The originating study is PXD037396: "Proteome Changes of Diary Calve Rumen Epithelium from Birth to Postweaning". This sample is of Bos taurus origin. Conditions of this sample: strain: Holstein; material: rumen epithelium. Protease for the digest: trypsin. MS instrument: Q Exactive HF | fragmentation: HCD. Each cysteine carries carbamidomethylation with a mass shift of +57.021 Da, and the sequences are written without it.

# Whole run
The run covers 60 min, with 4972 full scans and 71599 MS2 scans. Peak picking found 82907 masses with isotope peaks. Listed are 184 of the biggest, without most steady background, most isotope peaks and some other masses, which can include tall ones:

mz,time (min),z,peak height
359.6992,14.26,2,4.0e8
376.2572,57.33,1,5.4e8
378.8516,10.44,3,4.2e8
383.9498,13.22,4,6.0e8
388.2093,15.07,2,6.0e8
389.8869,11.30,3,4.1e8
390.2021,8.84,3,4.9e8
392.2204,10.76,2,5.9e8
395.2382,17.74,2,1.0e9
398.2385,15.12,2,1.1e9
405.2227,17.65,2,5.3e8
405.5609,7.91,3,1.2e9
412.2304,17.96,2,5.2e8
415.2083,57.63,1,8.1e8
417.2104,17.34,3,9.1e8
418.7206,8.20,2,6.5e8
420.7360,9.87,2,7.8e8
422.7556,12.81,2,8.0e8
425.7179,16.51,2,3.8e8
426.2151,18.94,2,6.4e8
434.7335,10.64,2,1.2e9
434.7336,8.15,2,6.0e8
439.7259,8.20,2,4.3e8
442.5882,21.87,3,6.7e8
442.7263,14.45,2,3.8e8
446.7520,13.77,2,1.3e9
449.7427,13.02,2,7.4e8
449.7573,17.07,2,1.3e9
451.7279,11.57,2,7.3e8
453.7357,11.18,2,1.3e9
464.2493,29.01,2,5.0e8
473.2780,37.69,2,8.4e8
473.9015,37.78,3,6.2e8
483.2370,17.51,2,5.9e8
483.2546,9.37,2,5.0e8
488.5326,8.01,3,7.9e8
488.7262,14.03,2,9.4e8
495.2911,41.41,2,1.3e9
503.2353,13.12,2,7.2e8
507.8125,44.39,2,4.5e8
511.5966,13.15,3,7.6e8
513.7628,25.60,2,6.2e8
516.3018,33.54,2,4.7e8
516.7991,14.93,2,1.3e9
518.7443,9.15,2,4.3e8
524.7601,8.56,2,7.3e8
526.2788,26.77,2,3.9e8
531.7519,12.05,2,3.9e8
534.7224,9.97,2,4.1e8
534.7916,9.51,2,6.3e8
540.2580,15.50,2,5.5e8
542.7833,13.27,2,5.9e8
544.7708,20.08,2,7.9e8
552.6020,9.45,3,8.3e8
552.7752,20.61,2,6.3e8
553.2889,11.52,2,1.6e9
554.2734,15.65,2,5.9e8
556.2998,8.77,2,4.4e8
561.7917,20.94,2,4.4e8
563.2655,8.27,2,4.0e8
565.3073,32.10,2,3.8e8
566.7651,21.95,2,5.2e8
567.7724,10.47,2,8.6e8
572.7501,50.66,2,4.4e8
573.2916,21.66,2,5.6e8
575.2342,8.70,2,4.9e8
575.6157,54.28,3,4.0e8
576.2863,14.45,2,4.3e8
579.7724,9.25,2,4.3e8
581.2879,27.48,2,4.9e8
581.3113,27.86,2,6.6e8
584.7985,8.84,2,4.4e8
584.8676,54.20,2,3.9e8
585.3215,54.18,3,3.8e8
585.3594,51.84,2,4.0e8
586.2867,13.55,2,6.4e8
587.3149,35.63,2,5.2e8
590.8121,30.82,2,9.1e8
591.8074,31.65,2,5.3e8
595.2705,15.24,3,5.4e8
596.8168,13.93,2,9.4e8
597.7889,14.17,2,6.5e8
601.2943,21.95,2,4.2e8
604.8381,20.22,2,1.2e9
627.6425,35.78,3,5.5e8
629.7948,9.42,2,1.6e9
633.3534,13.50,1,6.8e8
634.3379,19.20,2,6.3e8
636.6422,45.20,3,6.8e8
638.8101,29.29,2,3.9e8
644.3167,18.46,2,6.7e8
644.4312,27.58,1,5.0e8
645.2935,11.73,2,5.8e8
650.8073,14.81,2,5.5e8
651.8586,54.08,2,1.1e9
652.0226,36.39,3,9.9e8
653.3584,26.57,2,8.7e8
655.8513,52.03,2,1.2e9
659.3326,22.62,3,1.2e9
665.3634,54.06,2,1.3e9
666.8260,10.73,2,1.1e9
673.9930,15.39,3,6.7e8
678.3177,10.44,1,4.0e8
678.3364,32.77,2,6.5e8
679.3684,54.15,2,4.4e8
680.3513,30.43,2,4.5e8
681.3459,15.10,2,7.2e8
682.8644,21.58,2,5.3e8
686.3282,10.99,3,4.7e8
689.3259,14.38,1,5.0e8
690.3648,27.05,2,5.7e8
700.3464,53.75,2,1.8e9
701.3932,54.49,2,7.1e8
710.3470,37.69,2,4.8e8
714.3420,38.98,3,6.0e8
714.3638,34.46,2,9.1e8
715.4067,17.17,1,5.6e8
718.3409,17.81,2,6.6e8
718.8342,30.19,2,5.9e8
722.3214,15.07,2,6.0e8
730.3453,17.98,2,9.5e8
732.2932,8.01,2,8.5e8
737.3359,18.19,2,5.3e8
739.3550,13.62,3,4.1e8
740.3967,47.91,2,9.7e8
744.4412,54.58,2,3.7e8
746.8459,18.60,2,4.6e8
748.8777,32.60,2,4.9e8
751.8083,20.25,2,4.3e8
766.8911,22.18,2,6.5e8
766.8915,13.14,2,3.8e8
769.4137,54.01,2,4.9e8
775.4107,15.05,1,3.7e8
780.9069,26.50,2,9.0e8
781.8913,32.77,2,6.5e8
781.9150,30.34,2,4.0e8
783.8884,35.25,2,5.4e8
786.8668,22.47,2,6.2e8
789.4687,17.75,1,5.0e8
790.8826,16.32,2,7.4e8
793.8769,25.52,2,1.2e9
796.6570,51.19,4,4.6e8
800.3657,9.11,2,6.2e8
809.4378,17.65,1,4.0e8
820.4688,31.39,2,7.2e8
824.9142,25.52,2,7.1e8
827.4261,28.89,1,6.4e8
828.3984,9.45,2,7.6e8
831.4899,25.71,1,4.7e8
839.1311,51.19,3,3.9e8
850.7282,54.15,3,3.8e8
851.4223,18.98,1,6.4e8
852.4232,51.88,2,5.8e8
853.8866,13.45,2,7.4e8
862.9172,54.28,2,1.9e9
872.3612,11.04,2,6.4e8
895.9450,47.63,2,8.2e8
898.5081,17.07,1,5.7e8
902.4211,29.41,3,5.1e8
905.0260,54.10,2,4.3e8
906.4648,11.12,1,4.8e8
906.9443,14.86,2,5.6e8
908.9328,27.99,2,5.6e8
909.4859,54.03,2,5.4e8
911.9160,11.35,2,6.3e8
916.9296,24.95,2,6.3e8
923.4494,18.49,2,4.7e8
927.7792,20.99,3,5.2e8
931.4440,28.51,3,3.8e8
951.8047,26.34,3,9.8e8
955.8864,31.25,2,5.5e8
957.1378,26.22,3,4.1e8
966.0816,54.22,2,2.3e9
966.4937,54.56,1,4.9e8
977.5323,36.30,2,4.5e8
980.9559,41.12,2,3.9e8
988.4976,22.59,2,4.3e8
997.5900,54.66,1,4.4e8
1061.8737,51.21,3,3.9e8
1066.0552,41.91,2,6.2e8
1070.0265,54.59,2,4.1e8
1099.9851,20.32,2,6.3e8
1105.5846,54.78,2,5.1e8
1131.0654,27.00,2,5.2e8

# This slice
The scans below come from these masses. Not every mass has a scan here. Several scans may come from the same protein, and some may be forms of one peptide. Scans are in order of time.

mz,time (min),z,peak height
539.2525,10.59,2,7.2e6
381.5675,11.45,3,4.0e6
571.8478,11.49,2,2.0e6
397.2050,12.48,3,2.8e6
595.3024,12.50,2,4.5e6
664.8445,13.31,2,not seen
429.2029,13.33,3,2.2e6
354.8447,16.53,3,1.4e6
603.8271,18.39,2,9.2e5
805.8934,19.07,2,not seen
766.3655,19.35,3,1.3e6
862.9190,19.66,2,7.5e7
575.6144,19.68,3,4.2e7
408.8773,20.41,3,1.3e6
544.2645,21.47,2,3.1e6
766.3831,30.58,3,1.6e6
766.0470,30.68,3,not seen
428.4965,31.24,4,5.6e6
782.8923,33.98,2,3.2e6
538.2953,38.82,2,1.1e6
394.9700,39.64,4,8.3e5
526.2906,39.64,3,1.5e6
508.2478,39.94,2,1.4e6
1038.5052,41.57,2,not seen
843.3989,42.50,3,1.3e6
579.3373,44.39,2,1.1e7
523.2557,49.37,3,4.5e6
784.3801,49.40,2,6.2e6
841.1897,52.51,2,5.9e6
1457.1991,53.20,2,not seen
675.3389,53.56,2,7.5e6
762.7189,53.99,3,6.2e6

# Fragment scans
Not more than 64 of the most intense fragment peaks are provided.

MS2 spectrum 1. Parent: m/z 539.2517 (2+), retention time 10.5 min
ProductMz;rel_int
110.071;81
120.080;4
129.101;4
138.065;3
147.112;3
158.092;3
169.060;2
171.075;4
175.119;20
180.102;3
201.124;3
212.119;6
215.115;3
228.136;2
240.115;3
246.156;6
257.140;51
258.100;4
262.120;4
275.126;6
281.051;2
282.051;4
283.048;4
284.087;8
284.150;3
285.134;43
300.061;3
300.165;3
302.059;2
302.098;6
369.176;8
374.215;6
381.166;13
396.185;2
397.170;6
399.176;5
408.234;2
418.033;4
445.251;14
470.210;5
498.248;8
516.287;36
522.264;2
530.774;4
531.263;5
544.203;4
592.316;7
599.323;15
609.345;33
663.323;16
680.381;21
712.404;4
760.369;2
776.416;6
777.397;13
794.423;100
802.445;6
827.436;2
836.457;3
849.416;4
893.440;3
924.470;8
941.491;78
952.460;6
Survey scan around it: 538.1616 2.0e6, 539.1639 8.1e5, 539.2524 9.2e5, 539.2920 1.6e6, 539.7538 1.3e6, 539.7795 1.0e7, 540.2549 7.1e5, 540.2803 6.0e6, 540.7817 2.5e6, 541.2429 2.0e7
Ion assignments:
| m/z | ion |
|---|---|
| 516.287 | y(5) |
| 175.119 | y(1) |
| 663.323 | y(6) |
| 599.323 | y(6)-CH4SO |
| 445.251 | y(4) |
| 284.087 | b(3)-H2O |
| 374.215 | y(3) |
| 302.098 | b(3) |
| 397.170 | b(4)-H2O |
| 246.156 | y(2) |
| 712.404 | y(7)-CH4SO |
| 544.203 | b(5)-H2O |
| 158.092 | y(1)-NH3 |
| 169.060 | b(2)-H2O |
| 827.436 | y(8)-CH4SO |
Proposed peptide: EGDLM(ox)AAQAR
Match probability: 0.99
Close rivals: -
Source protein: Prelamin-A/C (LMNA, A0AAA9SIS5)

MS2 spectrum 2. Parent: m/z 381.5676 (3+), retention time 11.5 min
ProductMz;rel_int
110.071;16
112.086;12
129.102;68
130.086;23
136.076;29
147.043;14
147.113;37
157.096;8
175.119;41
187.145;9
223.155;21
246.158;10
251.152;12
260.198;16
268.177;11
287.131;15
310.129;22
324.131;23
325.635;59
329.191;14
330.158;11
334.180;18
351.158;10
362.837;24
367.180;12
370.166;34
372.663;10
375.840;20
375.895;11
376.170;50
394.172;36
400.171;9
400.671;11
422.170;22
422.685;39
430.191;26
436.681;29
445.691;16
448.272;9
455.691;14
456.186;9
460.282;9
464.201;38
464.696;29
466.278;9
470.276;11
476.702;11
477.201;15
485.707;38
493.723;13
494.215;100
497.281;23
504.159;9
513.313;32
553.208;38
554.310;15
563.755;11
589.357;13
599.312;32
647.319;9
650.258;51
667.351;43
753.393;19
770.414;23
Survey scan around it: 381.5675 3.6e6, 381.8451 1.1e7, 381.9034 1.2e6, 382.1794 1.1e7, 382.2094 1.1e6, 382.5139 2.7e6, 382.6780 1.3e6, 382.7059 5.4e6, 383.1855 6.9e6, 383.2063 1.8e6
Ion assignments:
| m/z | ion |
|---|---|
| 129.102 | y(1)-H2O |
| 147.113 | y(1) |
| 130.086 | y(1)-NH3 |
| 770.414 | b(7) |
| 753.393 | b(7)-NH3 |
| 260.198 | y(2) |
| 589.357 | y(5) |
| 112.086 | Imm-R-NH3 |
| 375.895 | precursor-NH3^3 |
| 268.177 | b(2)-NH3 |
| 187.145 | y(3)^2 |
| 466.278 | b(4)-NH3 |
Proposed peptide: KRPTASEILK
Match probability: 0.90
Close rivals: -
Source protein: Interferon-induced, double-stranded RNA-activated protein kinase (EIF2AK2, F6Q5B6)

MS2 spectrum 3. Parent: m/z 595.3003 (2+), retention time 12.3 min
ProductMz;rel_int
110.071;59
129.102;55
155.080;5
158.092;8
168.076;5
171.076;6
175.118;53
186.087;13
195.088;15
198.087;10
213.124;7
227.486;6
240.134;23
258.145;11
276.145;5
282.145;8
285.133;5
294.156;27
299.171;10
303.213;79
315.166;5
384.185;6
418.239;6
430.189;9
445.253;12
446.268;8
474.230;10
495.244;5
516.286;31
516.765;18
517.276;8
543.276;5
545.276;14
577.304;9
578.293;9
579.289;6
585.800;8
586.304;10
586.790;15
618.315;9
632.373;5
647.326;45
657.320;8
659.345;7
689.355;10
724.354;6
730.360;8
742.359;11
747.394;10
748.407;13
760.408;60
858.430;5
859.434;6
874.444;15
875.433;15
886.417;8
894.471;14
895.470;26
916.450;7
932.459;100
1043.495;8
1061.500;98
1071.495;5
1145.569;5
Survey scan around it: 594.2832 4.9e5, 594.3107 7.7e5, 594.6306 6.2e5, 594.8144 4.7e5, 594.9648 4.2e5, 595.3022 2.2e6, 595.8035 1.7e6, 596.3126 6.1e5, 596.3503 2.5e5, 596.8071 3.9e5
Relative to scan 1, the neutral mass is about 112.10 Da heavier. Recurring here: that scan's y(1), y(4) and y(5).
Ion assignments:
| m/z | ion |
|---|---|
| 932.459 | y(9) |
| 1061.500 | y(10) |
| 760.408 | y(7) |
| 175.118 | y(1) |
| 647.326 | y(6) |
| 516.286 | y(5) |
| 240.134 | b(2)-H2O |
| 875.433 | y(8) |
| 586.790 | precursor-NH3^2 |
| 445.253 | y(4) |
| 258.145 | b(2) |
| 586.304 | precursor-H2O^2 |
| 430.189 | b(4) |
| 1043.495 | y(10)-H2O |
| 158.092 | y(1)-NH3 |
| 315.166 | b(3) |
| 543.276 | b(5) |
Proposed peptide: KEGDLMAAQAR
Match probability: 0.99
Close rivals: -
Source protein: Prelamin-A/C (LMNA, A0AAA9SIS5)

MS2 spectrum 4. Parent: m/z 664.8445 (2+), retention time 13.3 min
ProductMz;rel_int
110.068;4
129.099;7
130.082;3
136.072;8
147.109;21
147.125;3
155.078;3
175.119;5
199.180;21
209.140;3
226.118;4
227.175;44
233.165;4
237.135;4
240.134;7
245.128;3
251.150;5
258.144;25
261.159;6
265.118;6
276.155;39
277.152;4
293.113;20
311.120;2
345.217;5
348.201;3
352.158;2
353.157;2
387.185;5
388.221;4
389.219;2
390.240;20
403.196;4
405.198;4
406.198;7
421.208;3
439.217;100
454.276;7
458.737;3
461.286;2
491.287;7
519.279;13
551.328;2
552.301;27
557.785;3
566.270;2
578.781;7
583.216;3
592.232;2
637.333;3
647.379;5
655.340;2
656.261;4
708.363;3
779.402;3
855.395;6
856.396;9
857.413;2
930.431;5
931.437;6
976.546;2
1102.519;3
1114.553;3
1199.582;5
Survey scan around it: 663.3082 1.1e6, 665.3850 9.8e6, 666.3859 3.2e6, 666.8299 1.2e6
Ion assignments:
| m/z | ion |
|---|---|
| 175.119 | y(1) |
| 110.068 | Imm-H |
| 779.402 | y(7) |
| 708.363 | b(7) |
| 458.737 | y(8)^2 |
| 557.785 | y(10)^2 |
| 1114.553 | y(10) |
Proposed peptide: LTPTHASSPVYR
Match probability: 0.90
Close rivals: -
Source protein: Sorting nexin (SNX33, A0AAA9TQM2)

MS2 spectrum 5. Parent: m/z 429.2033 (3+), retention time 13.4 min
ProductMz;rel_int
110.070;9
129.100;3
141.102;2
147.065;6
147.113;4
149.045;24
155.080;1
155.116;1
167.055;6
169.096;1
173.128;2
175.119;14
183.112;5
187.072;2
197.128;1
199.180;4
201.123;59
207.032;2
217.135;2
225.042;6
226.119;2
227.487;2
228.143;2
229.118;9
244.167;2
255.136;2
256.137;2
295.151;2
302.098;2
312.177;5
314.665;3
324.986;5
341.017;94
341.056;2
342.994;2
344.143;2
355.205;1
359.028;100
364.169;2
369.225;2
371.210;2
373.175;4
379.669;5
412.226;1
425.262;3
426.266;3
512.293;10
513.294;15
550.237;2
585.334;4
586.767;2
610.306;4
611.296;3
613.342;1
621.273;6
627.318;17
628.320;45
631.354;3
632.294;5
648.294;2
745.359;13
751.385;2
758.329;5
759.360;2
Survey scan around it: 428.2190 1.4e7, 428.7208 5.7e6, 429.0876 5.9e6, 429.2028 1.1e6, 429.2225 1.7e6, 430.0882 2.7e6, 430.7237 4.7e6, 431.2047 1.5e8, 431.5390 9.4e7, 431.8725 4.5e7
Ion assignments:
| m/z | ion |
|---|---|
| 201.123 | a(2) |
| 175.119 | y(1) |
| 110.070 | Imm-H |
| 229.118 | b(2) |
| 621.273 | y(5) |
| 379.669 | y(6)^2 |
| 758.329 | y(6) |
| 302.098 | int. DAD |
| 550.237 | y(4) |
| 586.767 | y(10)^2 |
Proposed peptide: LDADIHANTCR
Match probability: 0.99
Close rivals: -
Source protein: Selenocysteine-specific elongation factor (EEFSEC, A3KN48)
Another precursor seems to contribute: DLDSLHR (2+, m/z 428.22): y(2) 312.177, b(3) 344.143, y(3) 425.262, y(4) 512.293, y(5) 627.318

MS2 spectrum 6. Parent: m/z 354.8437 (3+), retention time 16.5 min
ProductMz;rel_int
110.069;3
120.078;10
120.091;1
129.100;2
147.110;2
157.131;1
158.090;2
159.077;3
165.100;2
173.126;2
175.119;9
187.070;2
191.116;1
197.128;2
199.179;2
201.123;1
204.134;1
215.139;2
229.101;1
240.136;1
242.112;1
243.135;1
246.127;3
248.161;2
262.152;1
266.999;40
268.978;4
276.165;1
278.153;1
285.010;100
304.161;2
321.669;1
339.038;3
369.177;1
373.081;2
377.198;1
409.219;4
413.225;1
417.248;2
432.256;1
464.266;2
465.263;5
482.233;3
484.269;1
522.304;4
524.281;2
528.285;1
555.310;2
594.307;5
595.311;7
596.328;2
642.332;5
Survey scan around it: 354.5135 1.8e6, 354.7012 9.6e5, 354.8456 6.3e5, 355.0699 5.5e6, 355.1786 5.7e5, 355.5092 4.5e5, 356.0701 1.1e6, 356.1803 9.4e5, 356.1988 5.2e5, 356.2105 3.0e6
Ion assignments:
| m/z | ion |
|---|---|
| 120.078 | Imm-F |
| 175.119 | y(1) |
| 642.332 | y(6) |
| 110.069 | Imm-H |
| 158.090 | y(1)-NH3 |
| 413.225 | y(3) |
| 321.669 | y(6)^2 |
| 278.153 | y(5)^2 |
| 276.165 | y(2) |
Proposed peptide: FCLSAAHTR
Match probability: 0.90
Close rivals: -
Source protein: serine C-palmitoyltransferase (SPTLC2, A5PKM3)

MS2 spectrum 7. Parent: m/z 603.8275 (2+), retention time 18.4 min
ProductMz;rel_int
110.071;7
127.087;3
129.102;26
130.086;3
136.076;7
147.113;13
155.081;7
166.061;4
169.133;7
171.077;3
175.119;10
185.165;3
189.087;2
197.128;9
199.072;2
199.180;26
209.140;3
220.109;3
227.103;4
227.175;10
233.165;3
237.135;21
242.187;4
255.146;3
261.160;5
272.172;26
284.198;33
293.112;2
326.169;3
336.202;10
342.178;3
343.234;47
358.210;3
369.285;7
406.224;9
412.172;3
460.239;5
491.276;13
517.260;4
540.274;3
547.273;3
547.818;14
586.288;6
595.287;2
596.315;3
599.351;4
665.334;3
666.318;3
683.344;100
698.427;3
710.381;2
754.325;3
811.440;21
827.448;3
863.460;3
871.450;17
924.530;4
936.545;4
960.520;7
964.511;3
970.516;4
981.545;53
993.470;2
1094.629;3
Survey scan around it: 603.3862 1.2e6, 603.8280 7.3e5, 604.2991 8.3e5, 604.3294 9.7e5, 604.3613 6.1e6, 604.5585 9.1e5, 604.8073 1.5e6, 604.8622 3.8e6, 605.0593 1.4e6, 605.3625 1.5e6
Ion assignments:
| m/z | ion |
|---|---|
| 129.102 | y(1)-H2O |
| 237.135 | b(2) |
| 871.450 | y(9) |
| 147.113 | y(1) |
| 336.202 | b(3) |
| 110.071 | Imm-H |
| 460.239 | y(4) |
| 970.516 | y(10) |
| 130.086 | y(1)-NH3 |
| 547.273 | y(5) |
| 209.140 | a(2) |
Proposed peptide: VHVPGGLSPESK
Match probability: 0.90
Close rivals: -
Source protein: Selenocysteine-specific elongation factor (EEFSEC, A3KN48)

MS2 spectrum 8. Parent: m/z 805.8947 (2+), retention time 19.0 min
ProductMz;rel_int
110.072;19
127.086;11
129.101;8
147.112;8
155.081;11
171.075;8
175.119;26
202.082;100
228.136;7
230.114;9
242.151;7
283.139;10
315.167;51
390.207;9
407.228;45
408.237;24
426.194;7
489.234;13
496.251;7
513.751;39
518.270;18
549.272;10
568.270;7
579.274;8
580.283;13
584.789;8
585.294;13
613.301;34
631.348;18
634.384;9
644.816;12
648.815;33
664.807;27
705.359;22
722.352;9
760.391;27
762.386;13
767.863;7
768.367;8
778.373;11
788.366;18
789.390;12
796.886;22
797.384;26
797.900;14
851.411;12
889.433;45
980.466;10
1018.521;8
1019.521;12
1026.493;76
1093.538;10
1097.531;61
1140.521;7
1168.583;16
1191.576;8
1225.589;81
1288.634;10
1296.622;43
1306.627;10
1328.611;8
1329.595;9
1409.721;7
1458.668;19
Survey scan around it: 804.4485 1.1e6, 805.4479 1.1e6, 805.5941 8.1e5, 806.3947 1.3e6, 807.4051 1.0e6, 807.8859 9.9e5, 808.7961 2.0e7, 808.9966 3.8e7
Ion assignments:
| m/z | ion |
|---|---|
| 202.082 | b(2) |
| 1225.589 | y(11) |
| 1026.493 | y(8) |
| 1097.531 | y(9) |
| 315.167 | b(3) |
| 889.433 | y(7) |
| 1296.622 | y(12) |
| 513.751 | y(8)^2 |
| 613.301 | y(11)^2 |
| 648.815 | y(12)^2 |
| 760.391 | y(6) |
| 175.119 | y(1) |
| 797.384 | precursor-NH3^2 |
| 796.886 | precursor-H2O^2 |
| 705.359 | y(13)^2 |
| 110.072 | Imm-H |
| 631.348 | y(5) |
| 518.270 | y(4) |
| 1168.583 | y(10) |
| 585.294 | b(7) |
| 762.386 | y(14)^2 |
| 851.411 | b(9) |
| 549.272 | y(9)^2 |
| 1093.538 | b(11) |
| 722.352 | b(8) |
| 390.207 | y(3) |
| 584.789 | y(10)^2 |
| 568.270 | b(7)-NH3 |
| 496.251 | b(6)-H2O |
| 228.136 | int. NL |
| 242.151 | int. LQ |
| 426.194 | b(5)-NH3 |
| 1409.721 | y(13) |
Proposed peptide: SNLAGAAHEELQQSR
Match probability: 0.99
Close rivals: -
Source protein: Prelamin-A/C (LMNA, A0AAA9SIS5)

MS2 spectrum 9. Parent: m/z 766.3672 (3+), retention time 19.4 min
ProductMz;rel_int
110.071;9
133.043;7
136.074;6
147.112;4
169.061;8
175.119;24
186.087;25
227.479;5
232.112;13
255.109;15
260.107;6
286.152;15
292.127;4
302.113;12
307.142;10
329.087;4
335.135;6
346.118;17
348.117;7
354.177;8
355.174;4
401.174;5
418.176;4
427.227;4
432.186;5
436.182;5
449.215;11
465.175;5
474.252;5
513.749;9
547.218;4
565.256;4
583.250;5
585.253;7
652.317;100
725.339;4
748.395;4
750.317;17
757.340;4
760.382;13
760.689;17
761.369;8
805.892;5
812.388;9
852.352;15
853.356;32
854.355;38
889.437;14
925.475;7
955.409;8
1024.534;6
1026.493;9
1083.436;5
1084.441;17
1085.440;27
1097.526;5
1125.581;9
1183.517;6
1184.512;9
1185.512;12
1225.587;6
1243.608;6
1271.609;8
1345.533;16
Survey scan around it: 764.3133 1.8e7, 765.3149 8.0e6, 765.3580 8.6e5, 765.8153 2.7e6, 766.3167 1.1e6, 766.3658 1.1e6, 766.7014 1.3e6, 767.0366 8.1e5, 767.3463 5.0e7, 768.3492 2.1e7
Compared with scan 8, the neutral mass is about 686.30 Da heavier. Recurring here: scan 8's y(1), y(6), y(7), y(8), y(8)^2, y(9) and y(11). Moved by the same mass: that scan's b(7) to 1271.609 (b(13) here).
Ion assignments:
| m/z | ion |
|---|---|
| 175.119 | y(1) |
| 760.689 | precursor-NH3^3 |
| 889.437 | y(7) |
| 760.382 | y(6) |
| 110.071 | Imm-H |
| 513.749 | y(8)^2 |
| 1026.493 | y(8) |
| 1271.609 | b(13) |
| 1183.517 | b(12)-NH3 |
| 1225.587 | y(11) |
| 436.182 | b(8)-NH3^2 |
| 1097.526 | y(9) |
| 805.892 | y(15)^2 |
| 565.256 | b(11)^2 |
Proposed peptide: QSAERN(deam)SNLAGAAHEELQQSR
Match probability: 0.75
Close rivals: QSAERNSN(deam)LAGAAHEELQQSR (0.05)
The fragments leave the site open.
Source protein: Prelamin-A/C (LMNA, A0AAA9SIS5), if the peptide is right

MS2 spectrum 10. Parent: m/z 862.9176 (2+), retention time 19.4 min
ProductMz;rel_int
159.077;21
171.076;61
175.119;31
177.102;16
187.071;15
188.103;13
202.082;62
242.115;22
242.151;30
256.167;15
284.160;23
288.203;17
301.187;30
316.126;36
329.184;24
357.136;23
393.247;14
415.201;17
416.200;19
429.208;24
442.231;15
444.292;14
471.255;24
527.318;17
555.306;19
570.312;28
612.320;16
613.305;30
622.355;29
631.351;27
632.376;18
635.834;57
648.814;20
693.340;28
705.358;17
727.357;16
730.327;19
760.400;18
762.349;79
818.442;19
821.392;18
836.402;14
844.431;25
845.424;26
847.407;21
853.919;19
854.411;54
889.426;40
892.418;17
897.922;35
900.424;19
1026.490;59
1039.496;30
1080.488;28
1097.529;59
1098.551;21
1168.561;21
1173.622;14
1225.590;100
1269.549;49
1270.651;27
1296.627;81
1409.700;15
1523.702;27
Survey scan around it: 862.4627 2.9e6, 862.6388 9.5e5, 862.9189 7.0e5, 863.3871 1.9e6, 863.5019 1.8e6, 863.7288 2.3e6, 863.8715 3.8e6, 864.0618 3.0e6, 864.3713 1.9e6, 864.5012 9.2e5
Against scan 8, this peptide measures about 114.05 Da heavier. Recurring here: that scan's y(9), y(10), y(11), y(11)^2, y(12), y(12)^2, y(13) and y(13)^2. Shifted by that mass: scan 8's b(2) to 316.126 (b(3) here), b(3) to 429.208 (b(4) here), b(8) to 836.402 (b(9) here).
Ion assignments:
| m/z | ion |
|---|---|
| 1225.590 | y(11) |
| 1296.627 | y(12) |
| 202.082 | b(2) |
| 1097.529 | y(9) |
| 1026.490 | y(8) |
| 854.411 | precursor-NH3^2 |
| 889.426 | y(7) |
| 316.126 | b(3) |
| 175.119 | y(1) |
| 242.151 | int. LQ |
| 613.305 | y(11)^2 |
| 1080.488 | y(9)-NH3 |
| 631.351 | y(5) |
| 429.208 | b(4) |
| 1168.561 | y(10) |
| 648.814 | y(12)^2 |
| 853.919 | precursor-H2O^2 |
| 760.400 | y(6) |
| 705.358 | y(13)^2 |
| 1409.700 | y(13) |
| 836.402 | b(9) |
Proposed peptide: NSNLAGAAHEELQQSR
Match probability: 0.99
Close rivals: -
Source protein: Prelamin-A/C (LMNA, A0AAA9SIS5)

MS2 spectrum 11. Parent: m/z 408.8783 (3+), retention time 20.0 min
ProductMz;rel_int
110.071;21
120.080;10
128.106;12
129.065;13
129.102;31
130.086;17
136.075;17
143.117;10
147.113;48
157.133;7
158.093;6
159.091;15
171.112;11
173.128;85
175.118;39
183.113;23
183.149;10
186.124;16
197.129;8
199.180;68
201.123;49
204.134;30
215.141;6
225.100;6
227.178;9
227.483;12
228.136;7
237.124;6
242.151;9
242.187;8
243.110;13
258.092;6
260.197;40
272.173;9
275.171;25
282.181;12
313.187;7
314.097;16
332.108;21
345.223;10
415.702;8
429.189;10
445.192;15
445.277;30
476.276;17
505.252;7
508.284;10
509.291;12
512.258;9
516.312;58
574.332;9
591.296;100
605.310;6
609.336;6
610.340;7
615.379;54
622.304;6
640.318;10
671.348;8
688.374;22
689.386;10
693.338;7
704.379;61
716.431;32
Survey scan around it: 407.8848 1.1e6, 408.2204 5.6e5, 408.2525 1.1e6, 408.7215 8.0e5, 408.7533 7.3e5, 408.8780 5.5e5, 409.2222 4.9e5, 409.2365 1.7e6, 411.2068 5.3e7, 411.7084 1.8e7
Ion assignments:
| m/z | ion |
|---|---|
| 704.379 | b(7) |
| 147.113 | y(1) |
| 129.102 | y(1)-H2O |
| 204.134 | y(2) |
| 110.071 | Imm-H |
| 130.086 | y(1)-NH3 |
| 186.124 | y(2)-H2O |
| 159.091 | Imm-W |
| 183.149 | a(2) |
| 415.702 | y(7)^2 |
| 693.338 | y(6) |
| 622.304 | y(5) |
Proposed peptide: LPPSHATWMGK
Match probability: 0.99
Close rivals: -
Source protein: Xaa-Pro dipeptidase (PEPD, A0AAA9U062)
Another precursor seems to contribute: VTVAGLAGK (2+, m/z 408.25): b(2) 201.123, y(3) 275.171, y(5) 445.277, y(6) 516.312, y(7) 615.379, y(8) 716.431

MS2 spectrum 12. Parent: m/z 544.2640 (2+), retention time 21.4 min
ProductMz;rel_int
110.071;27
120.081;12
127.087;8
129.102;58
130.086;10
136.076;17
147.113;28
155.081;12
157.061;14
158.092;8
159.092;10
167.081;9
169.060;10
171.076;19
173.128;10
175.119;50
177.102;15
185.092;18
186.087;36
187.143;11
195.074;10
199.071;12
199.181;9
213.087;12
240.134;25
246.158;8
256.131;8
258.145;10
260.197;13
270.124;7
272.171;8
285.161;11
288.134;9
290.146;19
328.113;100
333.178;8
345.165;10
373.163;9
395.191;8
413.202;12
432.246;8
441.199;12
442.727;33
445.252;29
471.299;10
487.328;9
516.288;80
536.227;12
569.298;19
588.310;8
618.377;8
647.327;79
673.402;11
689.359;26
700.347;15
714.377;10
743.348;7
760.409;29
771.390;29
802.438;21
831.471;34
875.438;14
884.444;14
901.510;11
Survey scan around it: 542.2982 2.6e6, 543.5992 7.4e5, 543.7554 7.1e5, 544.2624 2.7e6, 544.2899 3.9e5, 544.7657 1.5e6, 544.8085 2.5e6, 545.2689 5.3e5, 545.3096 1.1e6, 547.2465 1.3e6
Relative to scan 1, the neutral mass is about 10.02 Da heavier. The peaks in common include that scan's y(1), y(2), y(4) and y(5).
Ion assignments:
| m/z | ion |
|---|---|
| 328.113 | b(3) |
| 516.288 | y(5) |
| 647.327 | y(6) |
| 175.119 | y(1) |
| 445.252 | y(4) |
| 760.409 | y(7) |
| 185.092 | a(2) |
| 875.438 | y(8) |
| 213.087 | b(2) |
| 413.202 | a(4) |
| 441.199 | b(4) |
| 195.074 | b(2)-H2O |
| 158.092 | y(1)-NH3 |
| 246.158 | y(2) |
Proposed peptide: (+26)-EGDLMAAQAR
Match probability: 0.90
Close rivals: -
Source protein: Prelamin-A/C (LMNA, A0AAA9SIS5)

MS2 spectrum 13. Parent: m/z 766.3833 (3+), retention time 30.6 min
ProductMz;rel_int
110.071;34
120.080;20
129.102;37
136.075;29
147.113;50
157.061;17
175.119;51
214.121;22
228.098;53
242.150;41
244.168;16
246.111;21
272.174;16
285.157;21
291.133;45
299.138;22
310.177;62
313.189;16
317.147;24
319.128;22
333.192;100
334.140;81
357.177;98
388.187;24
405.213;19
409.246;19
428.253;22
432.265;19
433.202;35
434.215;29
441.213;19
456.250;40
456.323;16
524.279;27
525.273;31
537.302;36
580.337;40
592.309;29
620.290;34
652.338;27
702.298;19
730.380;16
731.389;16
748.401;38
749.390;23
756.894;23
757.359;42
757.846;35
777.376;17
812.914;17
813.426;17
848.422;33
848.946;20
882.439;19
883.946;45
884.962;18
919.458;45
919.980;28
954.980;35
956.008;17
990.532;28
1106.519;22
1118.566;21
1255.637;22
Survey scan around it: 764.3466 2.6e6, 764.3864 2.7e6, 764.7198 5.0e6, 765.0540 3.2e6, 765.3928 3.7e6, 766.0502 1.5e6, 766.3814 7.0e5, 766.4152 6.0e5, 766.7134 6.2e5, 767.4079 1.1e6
Ion assignments:
| m/z | ion |
|---|---|
| 310.177 | y(2) |
| 228.098 | b(3)-H2O |
| 147.113 | y(1) |
| 919.458 | y(18)^2 |
| 883.946 | y(17)^2 |
| 129.102 | y(1)-H2O |
| 537.302 | y(5) |
| 433.202 | y(8)-NH3^2 |
| 954.980 | y(19)^2 |
| 110.071 | Imm-H |
| 848.422 | y(16)^2 |
| 136.075 | Imm-Y |
| 652.338 | y(6) |
| 388.187 | b(5) |
| 317.147 | b(4) |
| 749.390 | b(17)-H2O^2 |
| 214.121 | int. AAA |
| 299.138 | b(4)-H2O |
| 246.111 | b(3) |
| 1118.566 | y(10) |
| 285.157 | int. AAAA |
| 441.213 | b(6)-H2O |
| 812.914 | y(15)^2 |
| 777.376 | y(14)^2 |
| 157.061 | b(2)-H2O |
Proposed peptide: SSAAAAAAAAGQIHHVTEN(deam)GGLYK selected as M+1
Match probability: 0.90
Close rivals: -
Source protein: serine C-palmitoyltransferase (SPTLC2, A5PKM3)

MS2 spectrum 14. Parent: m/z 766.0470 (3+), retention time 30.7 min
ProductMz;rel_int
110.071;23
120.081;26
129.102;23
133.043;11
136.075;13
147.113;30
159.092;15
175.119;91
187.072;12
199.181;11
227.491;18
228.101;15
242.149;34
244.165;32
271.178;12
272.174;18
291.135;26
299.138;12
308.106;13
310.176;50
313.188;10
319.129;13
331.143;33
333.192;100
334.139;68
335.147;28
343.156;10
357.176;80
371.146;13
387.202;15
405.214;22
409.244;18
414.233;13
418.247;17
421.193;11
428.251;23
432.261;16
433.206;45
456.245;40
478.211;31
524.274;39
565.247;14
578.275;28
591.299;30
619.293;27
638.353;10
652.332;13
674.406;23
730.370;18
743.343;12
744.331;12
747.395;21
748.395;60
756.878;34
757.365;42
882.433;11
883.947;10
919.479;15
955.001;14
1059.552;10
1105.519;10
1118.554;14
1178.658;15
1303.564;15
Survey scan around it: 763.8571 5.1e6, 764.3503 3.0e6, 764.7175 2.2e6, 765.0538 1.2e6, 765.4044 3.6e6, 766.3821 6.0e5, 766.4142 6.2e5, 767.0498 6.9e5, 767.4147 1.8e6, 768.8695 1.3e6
Ion assignments:
| m/z | ion |
|---|---|
| 310.176 | y(2) |
| 433.206 | y(8)-NH3^2 |
| 147.113 | y(1) |
| 619.293 | y(11)-H2O^2 |
| 110.071 | Imm-H |
| 129.102 | y(1)-H2O |
| 919.479 | y(18)^2 |
| 228.101 | b(3)-H2O |
| 955.001 | y(19)^2 |
| 1118.554 | y(10) |
| 652.332 | y(6) |
| 136.075 | Imm-Y |
| 299.138 | b(4)-H2O |
| 882.433 | y(8) |
| 883.947 | y(17)^2 |
Proposed peptide: SSAAAAAAAAGQIHHVTEN(deam)GGLYK
Match probability: 0.80
Close rivals: -
Source protein: serine C-palmitoyltransferase (SPTLC2, A5PKM3), if the peptide is right

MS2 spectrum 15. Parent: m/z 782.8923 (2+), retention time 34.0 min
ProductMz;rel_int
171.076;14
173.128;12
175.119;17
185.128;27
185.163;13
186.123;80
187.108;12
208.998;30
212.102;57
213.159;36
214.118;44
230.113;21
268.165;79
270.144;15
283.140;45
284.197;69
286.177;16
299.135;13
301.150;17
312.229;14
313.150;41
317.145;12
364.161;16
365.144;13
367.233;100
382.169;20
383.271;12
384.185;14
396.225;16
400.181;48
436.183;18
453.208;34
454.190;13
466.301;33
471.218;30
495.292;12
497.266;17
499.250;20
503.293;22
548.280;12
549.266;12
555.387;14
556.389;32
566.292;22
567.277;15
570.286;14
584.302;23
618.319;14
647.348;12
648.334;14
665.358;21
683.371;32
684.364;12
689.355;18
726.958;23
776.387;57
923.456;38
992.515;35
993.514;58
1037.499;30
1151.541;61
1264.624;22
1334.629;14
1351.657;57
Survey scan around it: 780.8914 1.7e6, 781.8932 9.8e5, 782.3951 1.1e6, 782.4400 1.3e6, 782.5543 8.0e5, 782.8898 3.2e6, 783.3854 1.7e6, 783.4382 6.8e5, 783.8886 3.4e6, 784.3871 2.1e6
Ion assignments:
| m/z | ion |
|---|---|
| 186.123 | a(2) |
| 1151.541 | y(10) |
| 776.387 | y(7) |
| 1351.657 | y(12) |
| 283.140 | b(3)-H2O |
| 214.118 | b(2) |
| 923.456 | y(8) |
| 1037.499 | y(9) |
| 1264.624 | y(11) |
| 503.293 | y(4) |
| 689.355 | y(6) |
| 175.119 | y(1) |
| 301.150 | b(3) |
| 396.225 | b(4)-H2O |
| 1334.629 | y(12)-NH3 |
| 618.319 | y(5) |
Proposed peptide: NVSLNNFSADQVTR
Match probability: 0.99
Close rivals: -
Source protein: NADH dehydrogenase [ubiquinone] 1 alpha subcomplex subunit 2 (NDUFA2, Q02370)

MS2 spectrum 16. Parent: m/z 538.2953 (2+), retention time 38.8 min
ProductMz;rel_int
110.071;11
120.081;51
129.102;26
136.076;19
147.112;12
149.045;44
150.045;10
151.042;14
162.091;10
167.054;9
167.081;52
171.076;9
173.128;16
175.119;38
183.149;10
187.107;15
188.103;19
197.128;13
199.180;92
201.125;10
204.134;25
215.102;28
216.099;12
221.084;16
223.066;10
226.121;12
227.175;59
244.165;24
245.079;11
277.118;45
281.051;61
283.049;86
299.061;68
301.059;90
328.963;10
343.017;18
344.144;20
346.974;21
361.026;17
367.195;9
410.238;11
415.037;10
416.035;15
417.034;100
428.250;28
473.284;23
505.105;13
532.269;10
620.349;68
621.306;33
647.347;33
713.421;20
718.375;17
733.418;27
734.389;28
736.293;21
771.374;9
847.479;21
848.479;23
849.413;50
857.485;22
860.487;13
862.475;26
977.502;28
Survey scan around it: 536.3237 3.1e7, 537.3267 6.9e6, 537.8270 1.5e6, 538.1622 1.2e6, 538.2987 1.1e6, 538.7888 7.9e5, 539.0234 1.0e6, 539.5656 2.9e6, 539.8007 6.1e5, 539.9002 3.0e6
Ion assignments:
| m/z | ion |
|---|---|
| 199.180 | a(2) |
| 227.175 | b(2) |
| 849.413 | y(7) |
| 175.119 | y(1) |
| 718.375 | y(6) |
| 532.269 | y(4) |
Proposed peptide: IIMSVLEDR
Match probability: 0.90
Close rivals: -
Source protein: Complement C2 (C2, Q3SYW2)

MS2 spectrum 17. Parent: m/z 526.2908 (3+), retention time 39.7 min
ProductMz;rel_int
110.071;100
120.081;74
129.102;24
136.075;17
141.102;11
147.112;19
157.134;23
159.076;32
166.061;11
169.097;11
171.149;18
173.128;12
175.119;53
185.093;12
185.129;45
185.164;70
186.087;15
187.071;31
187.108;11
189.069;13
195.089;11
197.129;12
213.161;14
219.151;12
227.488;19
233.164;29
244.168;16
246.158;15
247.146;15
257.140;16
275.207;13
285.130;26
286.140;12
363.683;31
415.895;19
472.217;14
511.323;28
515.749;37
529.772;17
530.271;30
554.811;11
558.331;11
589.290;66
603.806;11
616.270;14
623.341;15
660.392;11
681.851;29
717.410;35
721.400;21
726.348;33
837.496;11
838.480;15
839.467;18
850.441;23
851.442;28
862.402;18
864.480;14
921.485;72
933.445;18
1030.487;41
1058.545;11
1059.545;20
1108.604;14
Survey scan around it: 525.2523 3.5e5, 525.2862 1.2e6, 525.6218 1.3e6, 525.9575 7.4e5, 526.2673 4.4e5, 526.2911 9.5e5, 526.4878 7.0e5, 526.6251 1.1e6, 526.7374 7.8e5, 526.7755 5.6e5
Ion assignments:
| m/z | ion |
|---|---|
| 110.071 | Imm-H |
| 120.081 | Imm-F |
| 589.290 | y(5) |
| 175.119 | y(1) |
| 185.129 | b(2) |
| 726.348 | y(6) |
| 363.683 | y(6)^2 |
| 157.134 | a(2) |
| 415.895 | y(11)^3 |
| 623.341 | y(11)^2 |
| 1108.604 | y(10) |
| 286.140 | y(5)-H2O^2 |
| 554.811 | y(10)^2 |
Proposed peptide: LAFHGVLLHGLEDR
Match probability: 0.90
Close rivals: -
Source protein: Selenocysteine-specific elongation factor (EEFSEC, A3KN48)
Another precursor seems to contribute: LVGVFHAEYGVLNR (3+, m/z 525.29): b(2) 213.161, y(6) 721.400, y(7) 850.441, y(8) 921.485, y(9) 1058.545

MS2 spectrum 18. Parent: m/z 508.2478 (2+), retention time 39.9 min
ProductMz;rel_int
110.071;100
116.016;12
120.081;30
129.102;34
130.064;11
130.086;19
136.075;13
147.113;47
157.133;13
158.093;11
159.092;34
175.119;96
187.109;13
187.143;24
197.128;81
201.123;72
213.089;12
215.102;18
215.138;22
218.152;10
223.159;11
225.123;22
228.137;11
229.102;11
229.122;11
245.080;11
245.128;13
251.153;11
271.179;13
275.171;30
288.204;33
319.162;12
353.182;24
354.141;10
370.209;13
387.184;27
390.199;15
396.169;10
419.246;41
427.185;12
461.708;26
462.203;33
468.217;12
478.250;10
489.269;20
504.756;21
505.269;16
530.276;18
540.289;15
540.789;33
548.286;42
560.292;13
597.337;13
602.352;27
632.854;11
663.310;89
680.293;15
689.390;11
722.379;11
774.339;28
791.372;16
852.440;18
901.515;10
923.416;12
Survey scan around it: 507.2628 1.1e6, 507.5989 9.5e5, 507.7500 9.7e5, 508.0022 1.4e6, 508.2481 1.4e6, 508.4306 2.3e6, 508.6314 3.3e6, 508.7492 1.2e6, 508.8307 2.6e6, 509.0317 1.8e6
Ion assignments:
| m/z | ion |
|---|---|
| 175.119 | y(1) |
| 663.310 | y(5) |
| 197.128 | a(2) |
| 548.286 | y(4) |
| 419.246 | y(3) |
| 288.204 | y(2) |
| 774.339 | y(6)-NH3 |
| 387.184 | y(6)-H2O^2 |
| 353.182 | b(3) |
| 225.123 | b(2) |
| 530.276 | y(4)-H2O |
| 791.372 | y(6) |
| 271.179 | y(2)-NH3 |
| 158.093 | y(1)-NH3 |
Proposed peptide: (pyro)-QLQDEMLR
Match probability: 0.99
Close rivals: -
Source protein: Prelamin-A/C (LMNA, A0AAA9SIS5)

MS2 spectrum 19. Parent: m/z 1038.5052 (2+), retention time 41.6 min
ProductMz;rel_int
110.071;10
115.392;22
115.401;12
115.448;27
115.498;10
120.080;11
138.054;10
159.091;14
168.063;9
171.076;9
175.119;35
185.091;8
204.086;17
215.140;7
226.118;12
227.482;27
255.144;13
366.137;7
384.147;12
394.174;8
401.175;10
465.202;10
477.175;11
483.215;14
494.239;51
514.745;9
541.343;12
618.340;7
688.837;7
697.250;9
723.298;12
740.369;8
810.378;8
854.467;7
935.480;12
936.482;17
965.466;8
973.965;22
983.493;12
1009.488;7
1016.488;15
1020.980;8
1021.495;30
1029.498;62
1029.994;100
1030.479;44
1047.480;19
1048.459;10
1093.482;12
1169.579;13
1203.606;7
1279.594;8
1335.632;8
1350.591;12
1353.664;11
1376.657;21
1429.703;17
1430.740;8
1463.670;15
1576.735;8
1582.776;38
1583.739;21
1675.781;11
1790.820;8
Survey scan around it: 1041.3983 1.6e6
Ion assignments:
| m/z | ion |
|---|---|
| 1029.994 | precursor-NH3^2 |
| 1029.498 | precursor-H2O^2 |
| 494.239 | y(4) |
| 1582.776 | b(13) |
| 175.119 | y(1) |
| 973.965 | y(16)^2 |
| 1463.670 | y(12) |
| 483.215 | b(4)-NH3 |
| 723.298 | y(6) |
| 1093.482 | y(9) |
| 384.147 | b(3)-NH3 |
| 983.493 | b(8) |
| 1350.591 | y(11) |
| 401.175 | b(3) |
| 1576.735 | y(13) |
| 1790.820 | y(15) |
| 965.466 | y(16)-NH3^2 |
| 854.467 | b(7) |
Proposed peptide: ERDVILQELQENDTSMR
Match probability: 0.99
Close rivals: -
Source protein: Cytochrome b-c1 complex subunit 1, mitochondrial (UQCRC1, P31800)

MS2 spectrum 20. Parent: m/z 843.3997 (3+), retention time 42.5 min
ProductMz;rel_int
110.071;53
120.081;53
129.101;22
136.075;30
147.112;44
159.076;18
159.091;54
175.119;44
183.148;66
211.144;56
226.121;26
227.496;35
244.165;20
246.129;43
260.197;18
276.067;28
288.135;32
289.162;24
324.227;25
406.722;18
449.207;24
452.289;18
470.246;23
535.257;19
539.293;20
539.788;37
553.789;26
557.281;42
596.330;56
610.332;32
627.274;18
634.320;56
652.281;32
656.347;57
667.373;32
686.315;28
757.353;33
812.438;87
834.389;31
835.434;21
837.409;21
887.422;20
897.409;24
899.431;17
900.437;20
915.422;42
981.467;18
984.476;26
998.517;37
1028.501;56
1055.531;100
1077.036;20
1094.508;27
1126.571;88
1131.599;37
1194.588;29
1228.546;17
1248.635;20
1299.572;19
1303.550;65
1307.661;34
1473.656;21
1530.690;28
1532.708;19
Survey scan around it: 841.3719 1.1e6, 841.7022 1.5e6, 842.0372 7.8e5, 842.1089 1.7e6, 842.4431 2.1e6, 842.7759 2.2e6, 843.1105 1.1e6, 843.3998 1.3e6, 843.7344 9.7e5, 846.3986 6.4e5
Ion assignments:
| m/z | ion |
|---|---|
| 1055.531 | y(10) |
| 1126.571 | y(11) |
| 812.438 | y(8) |
| 1303.550 | b(12) |
| 656.347 | y(6) |
| 1028.501 | b(10) |
| 159.091 | Imm-W |
| 110.071 | Imm-H |
| 175.119 | y(1) |
| 915.422 | b(9) |
| 557.281 | y(5) |
| 998.517 | y(9) |
| 757.353 | b(7) |
| 652.281 | b(12)^2 |
| 1530.690 | b(15) |
| 686.315 | b(6) |
| 276.067 | int. CD |
| 897.409 | b(9)-H2O |
| 449.207 | b(9)-H2O^2 |
| 470.246 | y(4) |
| 837.409 | precursor-H2O^3 |
| 1473.656 | b(14) |
| 887.422 | a(9) |
| 159.076 | int. GT |
| 406.722 | y(8)^2 |
Proposed peptide: EDRDVAAGTLCDVAGWGVVSHTGR
Match probability: 0.99
Close rivals: -
Source protein: Complement factor D (CFD, Q3T0A3)

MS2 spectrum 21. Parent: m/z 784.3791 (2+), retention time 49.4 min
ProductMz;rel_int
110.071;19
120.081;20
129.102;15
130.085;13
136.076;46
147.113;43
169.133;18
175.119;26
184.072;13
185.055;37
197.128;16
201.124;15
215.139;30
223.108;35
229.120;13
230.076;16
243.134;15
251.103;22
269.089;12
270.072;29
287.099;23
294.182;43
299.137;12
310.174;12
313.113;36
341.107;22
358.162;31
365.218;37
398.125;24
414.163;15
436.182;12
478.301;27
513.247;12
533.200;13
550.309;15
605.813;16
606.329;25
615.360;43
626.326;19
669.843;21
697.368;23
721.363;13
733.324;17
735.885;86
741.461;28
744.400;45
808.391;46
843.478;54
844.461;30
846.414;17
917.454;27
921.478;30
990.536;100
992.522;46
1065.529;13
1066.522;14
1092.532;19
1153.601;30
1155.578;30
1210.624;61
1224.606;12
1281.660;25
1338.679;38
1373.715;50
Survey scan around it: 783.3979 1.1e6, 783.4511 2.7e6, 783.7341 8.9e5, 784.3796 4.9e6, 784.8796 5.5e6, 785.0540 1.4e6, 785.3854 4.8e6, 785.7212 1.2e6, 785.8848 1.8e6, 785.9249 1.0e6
Ion assignments:
| m/z | ion |
|---|---|
| 990.536 | y(8) |
| 1210.624 | y(10) |
| 843.478 | y(7) |
| 136.076 | Imm-Y |
| 744.400 | y(6) |
| 147.113 | y(1) |
| 615.360 | y(5) |
| 294.182 | y(2) |
| 1338.679 | y(12) |
| 365.218 | y(3) |
| 1153.601 | y(9) |
| 270.072 | b(3)-NH3 |
| 478.301 | y(4) |
| 1281.660 | y(11) |
| 398.125 | b(5)-NH3 |
| 287.099 | b(3) |
| 341.107 | b(4)-NH3 |
| 669.843 | y(12)^2 |
| 120.081 | Imm-F |
| 110.071 | Imm-H |
| 230.076 | b(2) |
| 605.813 | y(10)^2 |
| 129.102 | y(1)-H2O |
| 130.085 | y(1)-NH3 |
| 269.089 | b(3)-H2O |
| 513.247 | int. FVEH |
Proposed peptide: NN(deam)GAGYFVEHLAFK
Match probability: 0.98
Close rivals: -
Source protein: Cytochrome b-c1 complex subunit 1, mitochondrial (UQCRC1, P31800)

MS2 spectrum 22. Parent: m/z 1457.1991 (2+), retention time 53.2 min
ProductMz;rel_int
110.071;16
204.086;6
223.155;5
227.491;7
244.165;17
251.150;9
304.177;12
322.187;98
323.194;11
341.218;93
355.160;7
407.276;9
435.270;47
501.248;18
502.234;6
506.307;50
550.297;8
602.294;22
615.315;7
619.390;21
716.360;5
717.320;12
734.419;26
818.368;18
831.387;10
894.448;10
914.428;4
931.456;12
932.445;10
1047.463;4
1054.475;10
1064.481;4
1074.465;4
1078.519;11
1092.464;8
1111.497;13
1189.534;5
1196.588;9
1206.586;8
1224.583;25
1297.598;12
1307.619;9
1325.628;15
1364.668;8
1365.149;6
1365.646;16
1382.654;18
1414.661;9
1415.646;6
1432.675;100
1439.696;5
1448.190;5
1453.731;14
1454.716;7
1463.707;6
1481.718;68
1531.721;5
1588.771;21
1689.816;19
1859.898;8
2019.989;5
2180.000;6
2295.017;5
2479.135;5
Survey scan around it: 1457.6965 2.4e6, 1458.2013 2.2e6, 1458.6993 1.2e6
Ion assignments:
| m/z | ion |
|---|---|
| 1432.675 | y(12) |
| 322.187 | b(3) |
| 341.218 | y(3) |
| 1481.718 | b(14) |
| 506.307 | b(5) |
| 435.270 | b(4) |
| 734.419 | b(7) |
| 1224.583 | b(11) |
| 602.294 | y(5) |
| 1588.771 | y(14) |
| 619.390 | b(6) |
| 1689.816 | y(15) |
| 1382.654 | b(13) |
| 501.248 | y(4) |
| 818.368 | y(7) |
| 244.165 | y(2) |
| 1365.646 | y(24)^2 isotope |
| 110.071 | Imm-H |
| 1325.628 | b(12) |
| 1453.731 | a(14) |
| 1111.497 | b(10) |
| 717.320 | y(6) |
| 931.456 | y(8) |
| 304.177 | b(3)-H2O |
| 1078.519 | y(9) |
| 894.448 | b(8) |
| 1054.475 | b(9) |
| 407.276 | a(4) |
| 1196.588 | a(11) |
| 251.150 | int. IH |
| 1414.661 | y(12)-H2O |
| 1307.619 | b(12)-H2O |
| 1206.586 | y(10) |
| 1859.898 | y(17) |
| 355.160 | int. PEQ |
| 615.315 | int. PEQFL |
| 2180.000 | y(19) |
| 1415.646 | y(12)-NH3 |
| 1463.707 | b(14)-H2O |
| 1365.149 | y(24)^2 |
| 2295.017 | y(20) |
| 223.155 | int. IH-CO |
| 1448.190 | precursor-H2O^2 |
| 2479.135 | y(22) |
| 716.360 | int. PEQFLT |
| 914.428 | y(8)-NH3 |
Proposed peptide: AIHIALDCCGLTGVPEQFLTDTCPPK
Match probability: 0.99
Close rivals: -
Source protein: CD9 antigen (CD9, P30932)

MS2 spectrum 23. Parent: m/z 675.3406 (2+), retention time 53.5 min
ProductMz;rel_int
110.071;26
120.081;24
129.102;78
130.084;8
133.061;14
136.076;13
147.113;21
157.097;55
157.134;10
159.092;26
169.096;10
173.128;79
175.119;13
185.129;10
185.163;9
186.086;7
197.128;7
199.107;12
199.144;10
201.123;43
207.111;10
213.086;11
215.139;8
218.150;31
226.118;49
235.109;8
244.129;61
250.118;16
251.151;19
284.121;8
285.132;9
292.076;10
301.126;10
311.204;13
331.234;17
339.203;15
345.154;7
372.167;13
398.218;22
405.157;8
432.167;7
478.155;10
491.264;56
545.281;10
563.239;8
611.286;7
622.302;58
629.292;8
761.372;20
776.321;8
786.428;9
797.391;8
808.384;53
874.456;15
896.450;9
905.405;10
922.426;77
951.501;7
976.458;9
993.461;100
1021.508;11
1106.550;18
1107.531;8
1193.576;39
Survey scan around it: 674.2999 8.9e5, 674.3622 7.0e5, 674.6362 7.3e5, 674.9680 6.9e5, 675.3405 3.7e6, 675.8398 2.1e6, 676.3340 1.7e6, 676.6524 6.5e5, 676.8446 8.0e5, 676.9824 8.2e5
Ion assignments:
| m/z | ion |
|---|---|
| 993.461 | y(8) |
| 129.102 | a(2) |
| 922.426 | y(7) |
| 244.129 | b(3) |
| 622.302 | y(5) |
| 491.264 | y(4) |
| 157.097 | b(2) |
| 808.384 | y(6) |
| 226.118 | b(3)-H2O |
| 201.123 | y(2)-NH3 |
| 1193.576 | y(10) |
| 218.150 | y(2) |
| 159.092 | Imm-W |
| 147.113 | y(1) |
| 1106.550 | y(9) |
| 331.234 | y(3) |
| 339.203 | b(4)-H2O |
| 372.167 | int. ANW |
| 157.134 | int. LA-CO |
| 185.129 | int. LA |
| 905.405 | y(7)-NH3 |
| 478.155 | int. WMC |
| 292.076 | int. MC |
| 130.084 | y(1)-NH3 |
| 432.167 | int. NWM |
| 186.086 | int. AN |
Proposed peptide: GVSLANWMCLAK
Match probability: 0.99
Close rivals: -
Source protein: Lysozyme C, tracheal isozyme (Q27996)

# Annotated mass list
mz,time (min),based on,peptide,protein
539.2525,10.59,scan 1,EGDLM(ox)AAQAR,LMNA
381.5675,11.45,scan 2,KRPTASEILK,EIF2AK2
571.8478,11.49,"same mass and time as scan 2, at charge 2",KRPTASEILK,EIF2AK2
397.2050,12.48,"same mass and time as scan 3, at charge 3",KEGDLMAAQAR,LMNA
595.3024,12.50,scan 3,KEGDLMAAQAR,LMNA
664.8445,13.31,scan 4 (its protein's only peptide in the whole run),LTPTHASSPVYR,SNX33 (rests on one peptide)
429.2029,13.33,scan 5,LDADIHANTCR,EEFSEC
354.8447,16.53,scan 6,FCLSAAHTR,SPTLC2
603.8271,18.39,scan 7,VHVPGGLSPESK,EEFSEC
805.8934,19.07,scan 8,SNLAGAAHEELQQSR,LMNA
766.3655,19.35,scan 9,QSAERN(deam)SNLAGAAHEELQQSR (uncertain),"LMNA, if the peptide is right"
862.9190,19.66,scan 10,NSNLAGAAHEELQQSR,LMNA
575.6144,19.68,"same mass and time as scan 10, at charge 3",NSNLAGAAHEELQQSR,LMNA
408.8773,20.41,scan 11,LPPSHATWMGK,PEPD
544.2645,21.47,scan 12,(+26)-EGDLMAAQAR,LMNA
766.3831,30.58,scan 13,SSAAAAAAAAGQIHHVTEN(deam)GGLYK selected as M+1,SPTLC2
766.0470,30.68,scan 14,SSAAAAAAAAGQIHHVTEN(deam)GGLYK (uncertain),"SPTLC2, if the peptide is right"
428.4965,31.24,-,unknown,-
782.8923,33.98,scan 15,NVSLNNFSADQVTR,NDUFA2
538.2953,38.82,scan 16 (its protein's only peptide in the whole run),IIMSVLEDR,C2 (rests on one peptide)
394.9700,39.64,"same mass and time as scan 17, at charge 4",LAFHGVLLHGLEDR,EEFSEC
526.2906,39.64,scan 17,LAFHGVLLHGLEDR,EEFSEC
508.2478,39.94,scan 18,(pyro)-QLQDEMLR,LMNA
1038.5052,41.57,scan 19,ERDVILQELQENDTSMR,UQCRC1
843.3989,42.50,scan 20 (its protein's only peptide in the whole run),EDRDVAAGTLCDVAGWGVVSHTGR,CFD (rests on one peptide)
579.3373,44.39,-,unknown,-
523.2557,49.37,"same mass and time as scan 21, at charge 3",NN(deam)GAGYFVEHLAFK,UQCRC1
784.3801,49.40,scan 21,NN(deam)GAGYFVEHLAFK,UQCRC1
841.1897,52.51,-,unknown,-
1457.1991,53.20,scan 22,AIHIALDCCGLTGVPEQFLTDTCPPK,CD9
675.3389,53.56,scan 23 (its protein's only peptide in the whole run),GVSLANWMCLAK,"Lysozyme C, tracheal isozyme (Q27996) (rests on one peptide)"
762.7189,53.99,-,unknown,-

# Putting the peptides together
- Scans 1, 3, 8, 10, 12 and 18: 5 peptides of Prelamin-A/C (LMNA, A0AAA9SIS5). These scans cover residues 123-133, 182-189 and 281-296 of its 716 residues. Scan 9 may belong here too.
- Scans 5, 7 and 17: 3 peptides of Selenocysteine-specific elongation factor (EEFSEC, A3KN48). These scans cover residues 427-451 and 524-535 of its 589 residues.
- Scans 6 and 13: 2 peptides of serine C-palmitoyltransferase (SPTLC2, A5PKM3). These scans cover residues 33-56 and 510-518 of its 562 residues. Scan 14 may belong here too.
- Scans 19 and 21: 2 peptides of Cytochrome b-c1 complex subunit 1, mitochondrial (UQCRC1, P31800). These scans cover residues 86-99 and 164-180 of its 480 residues.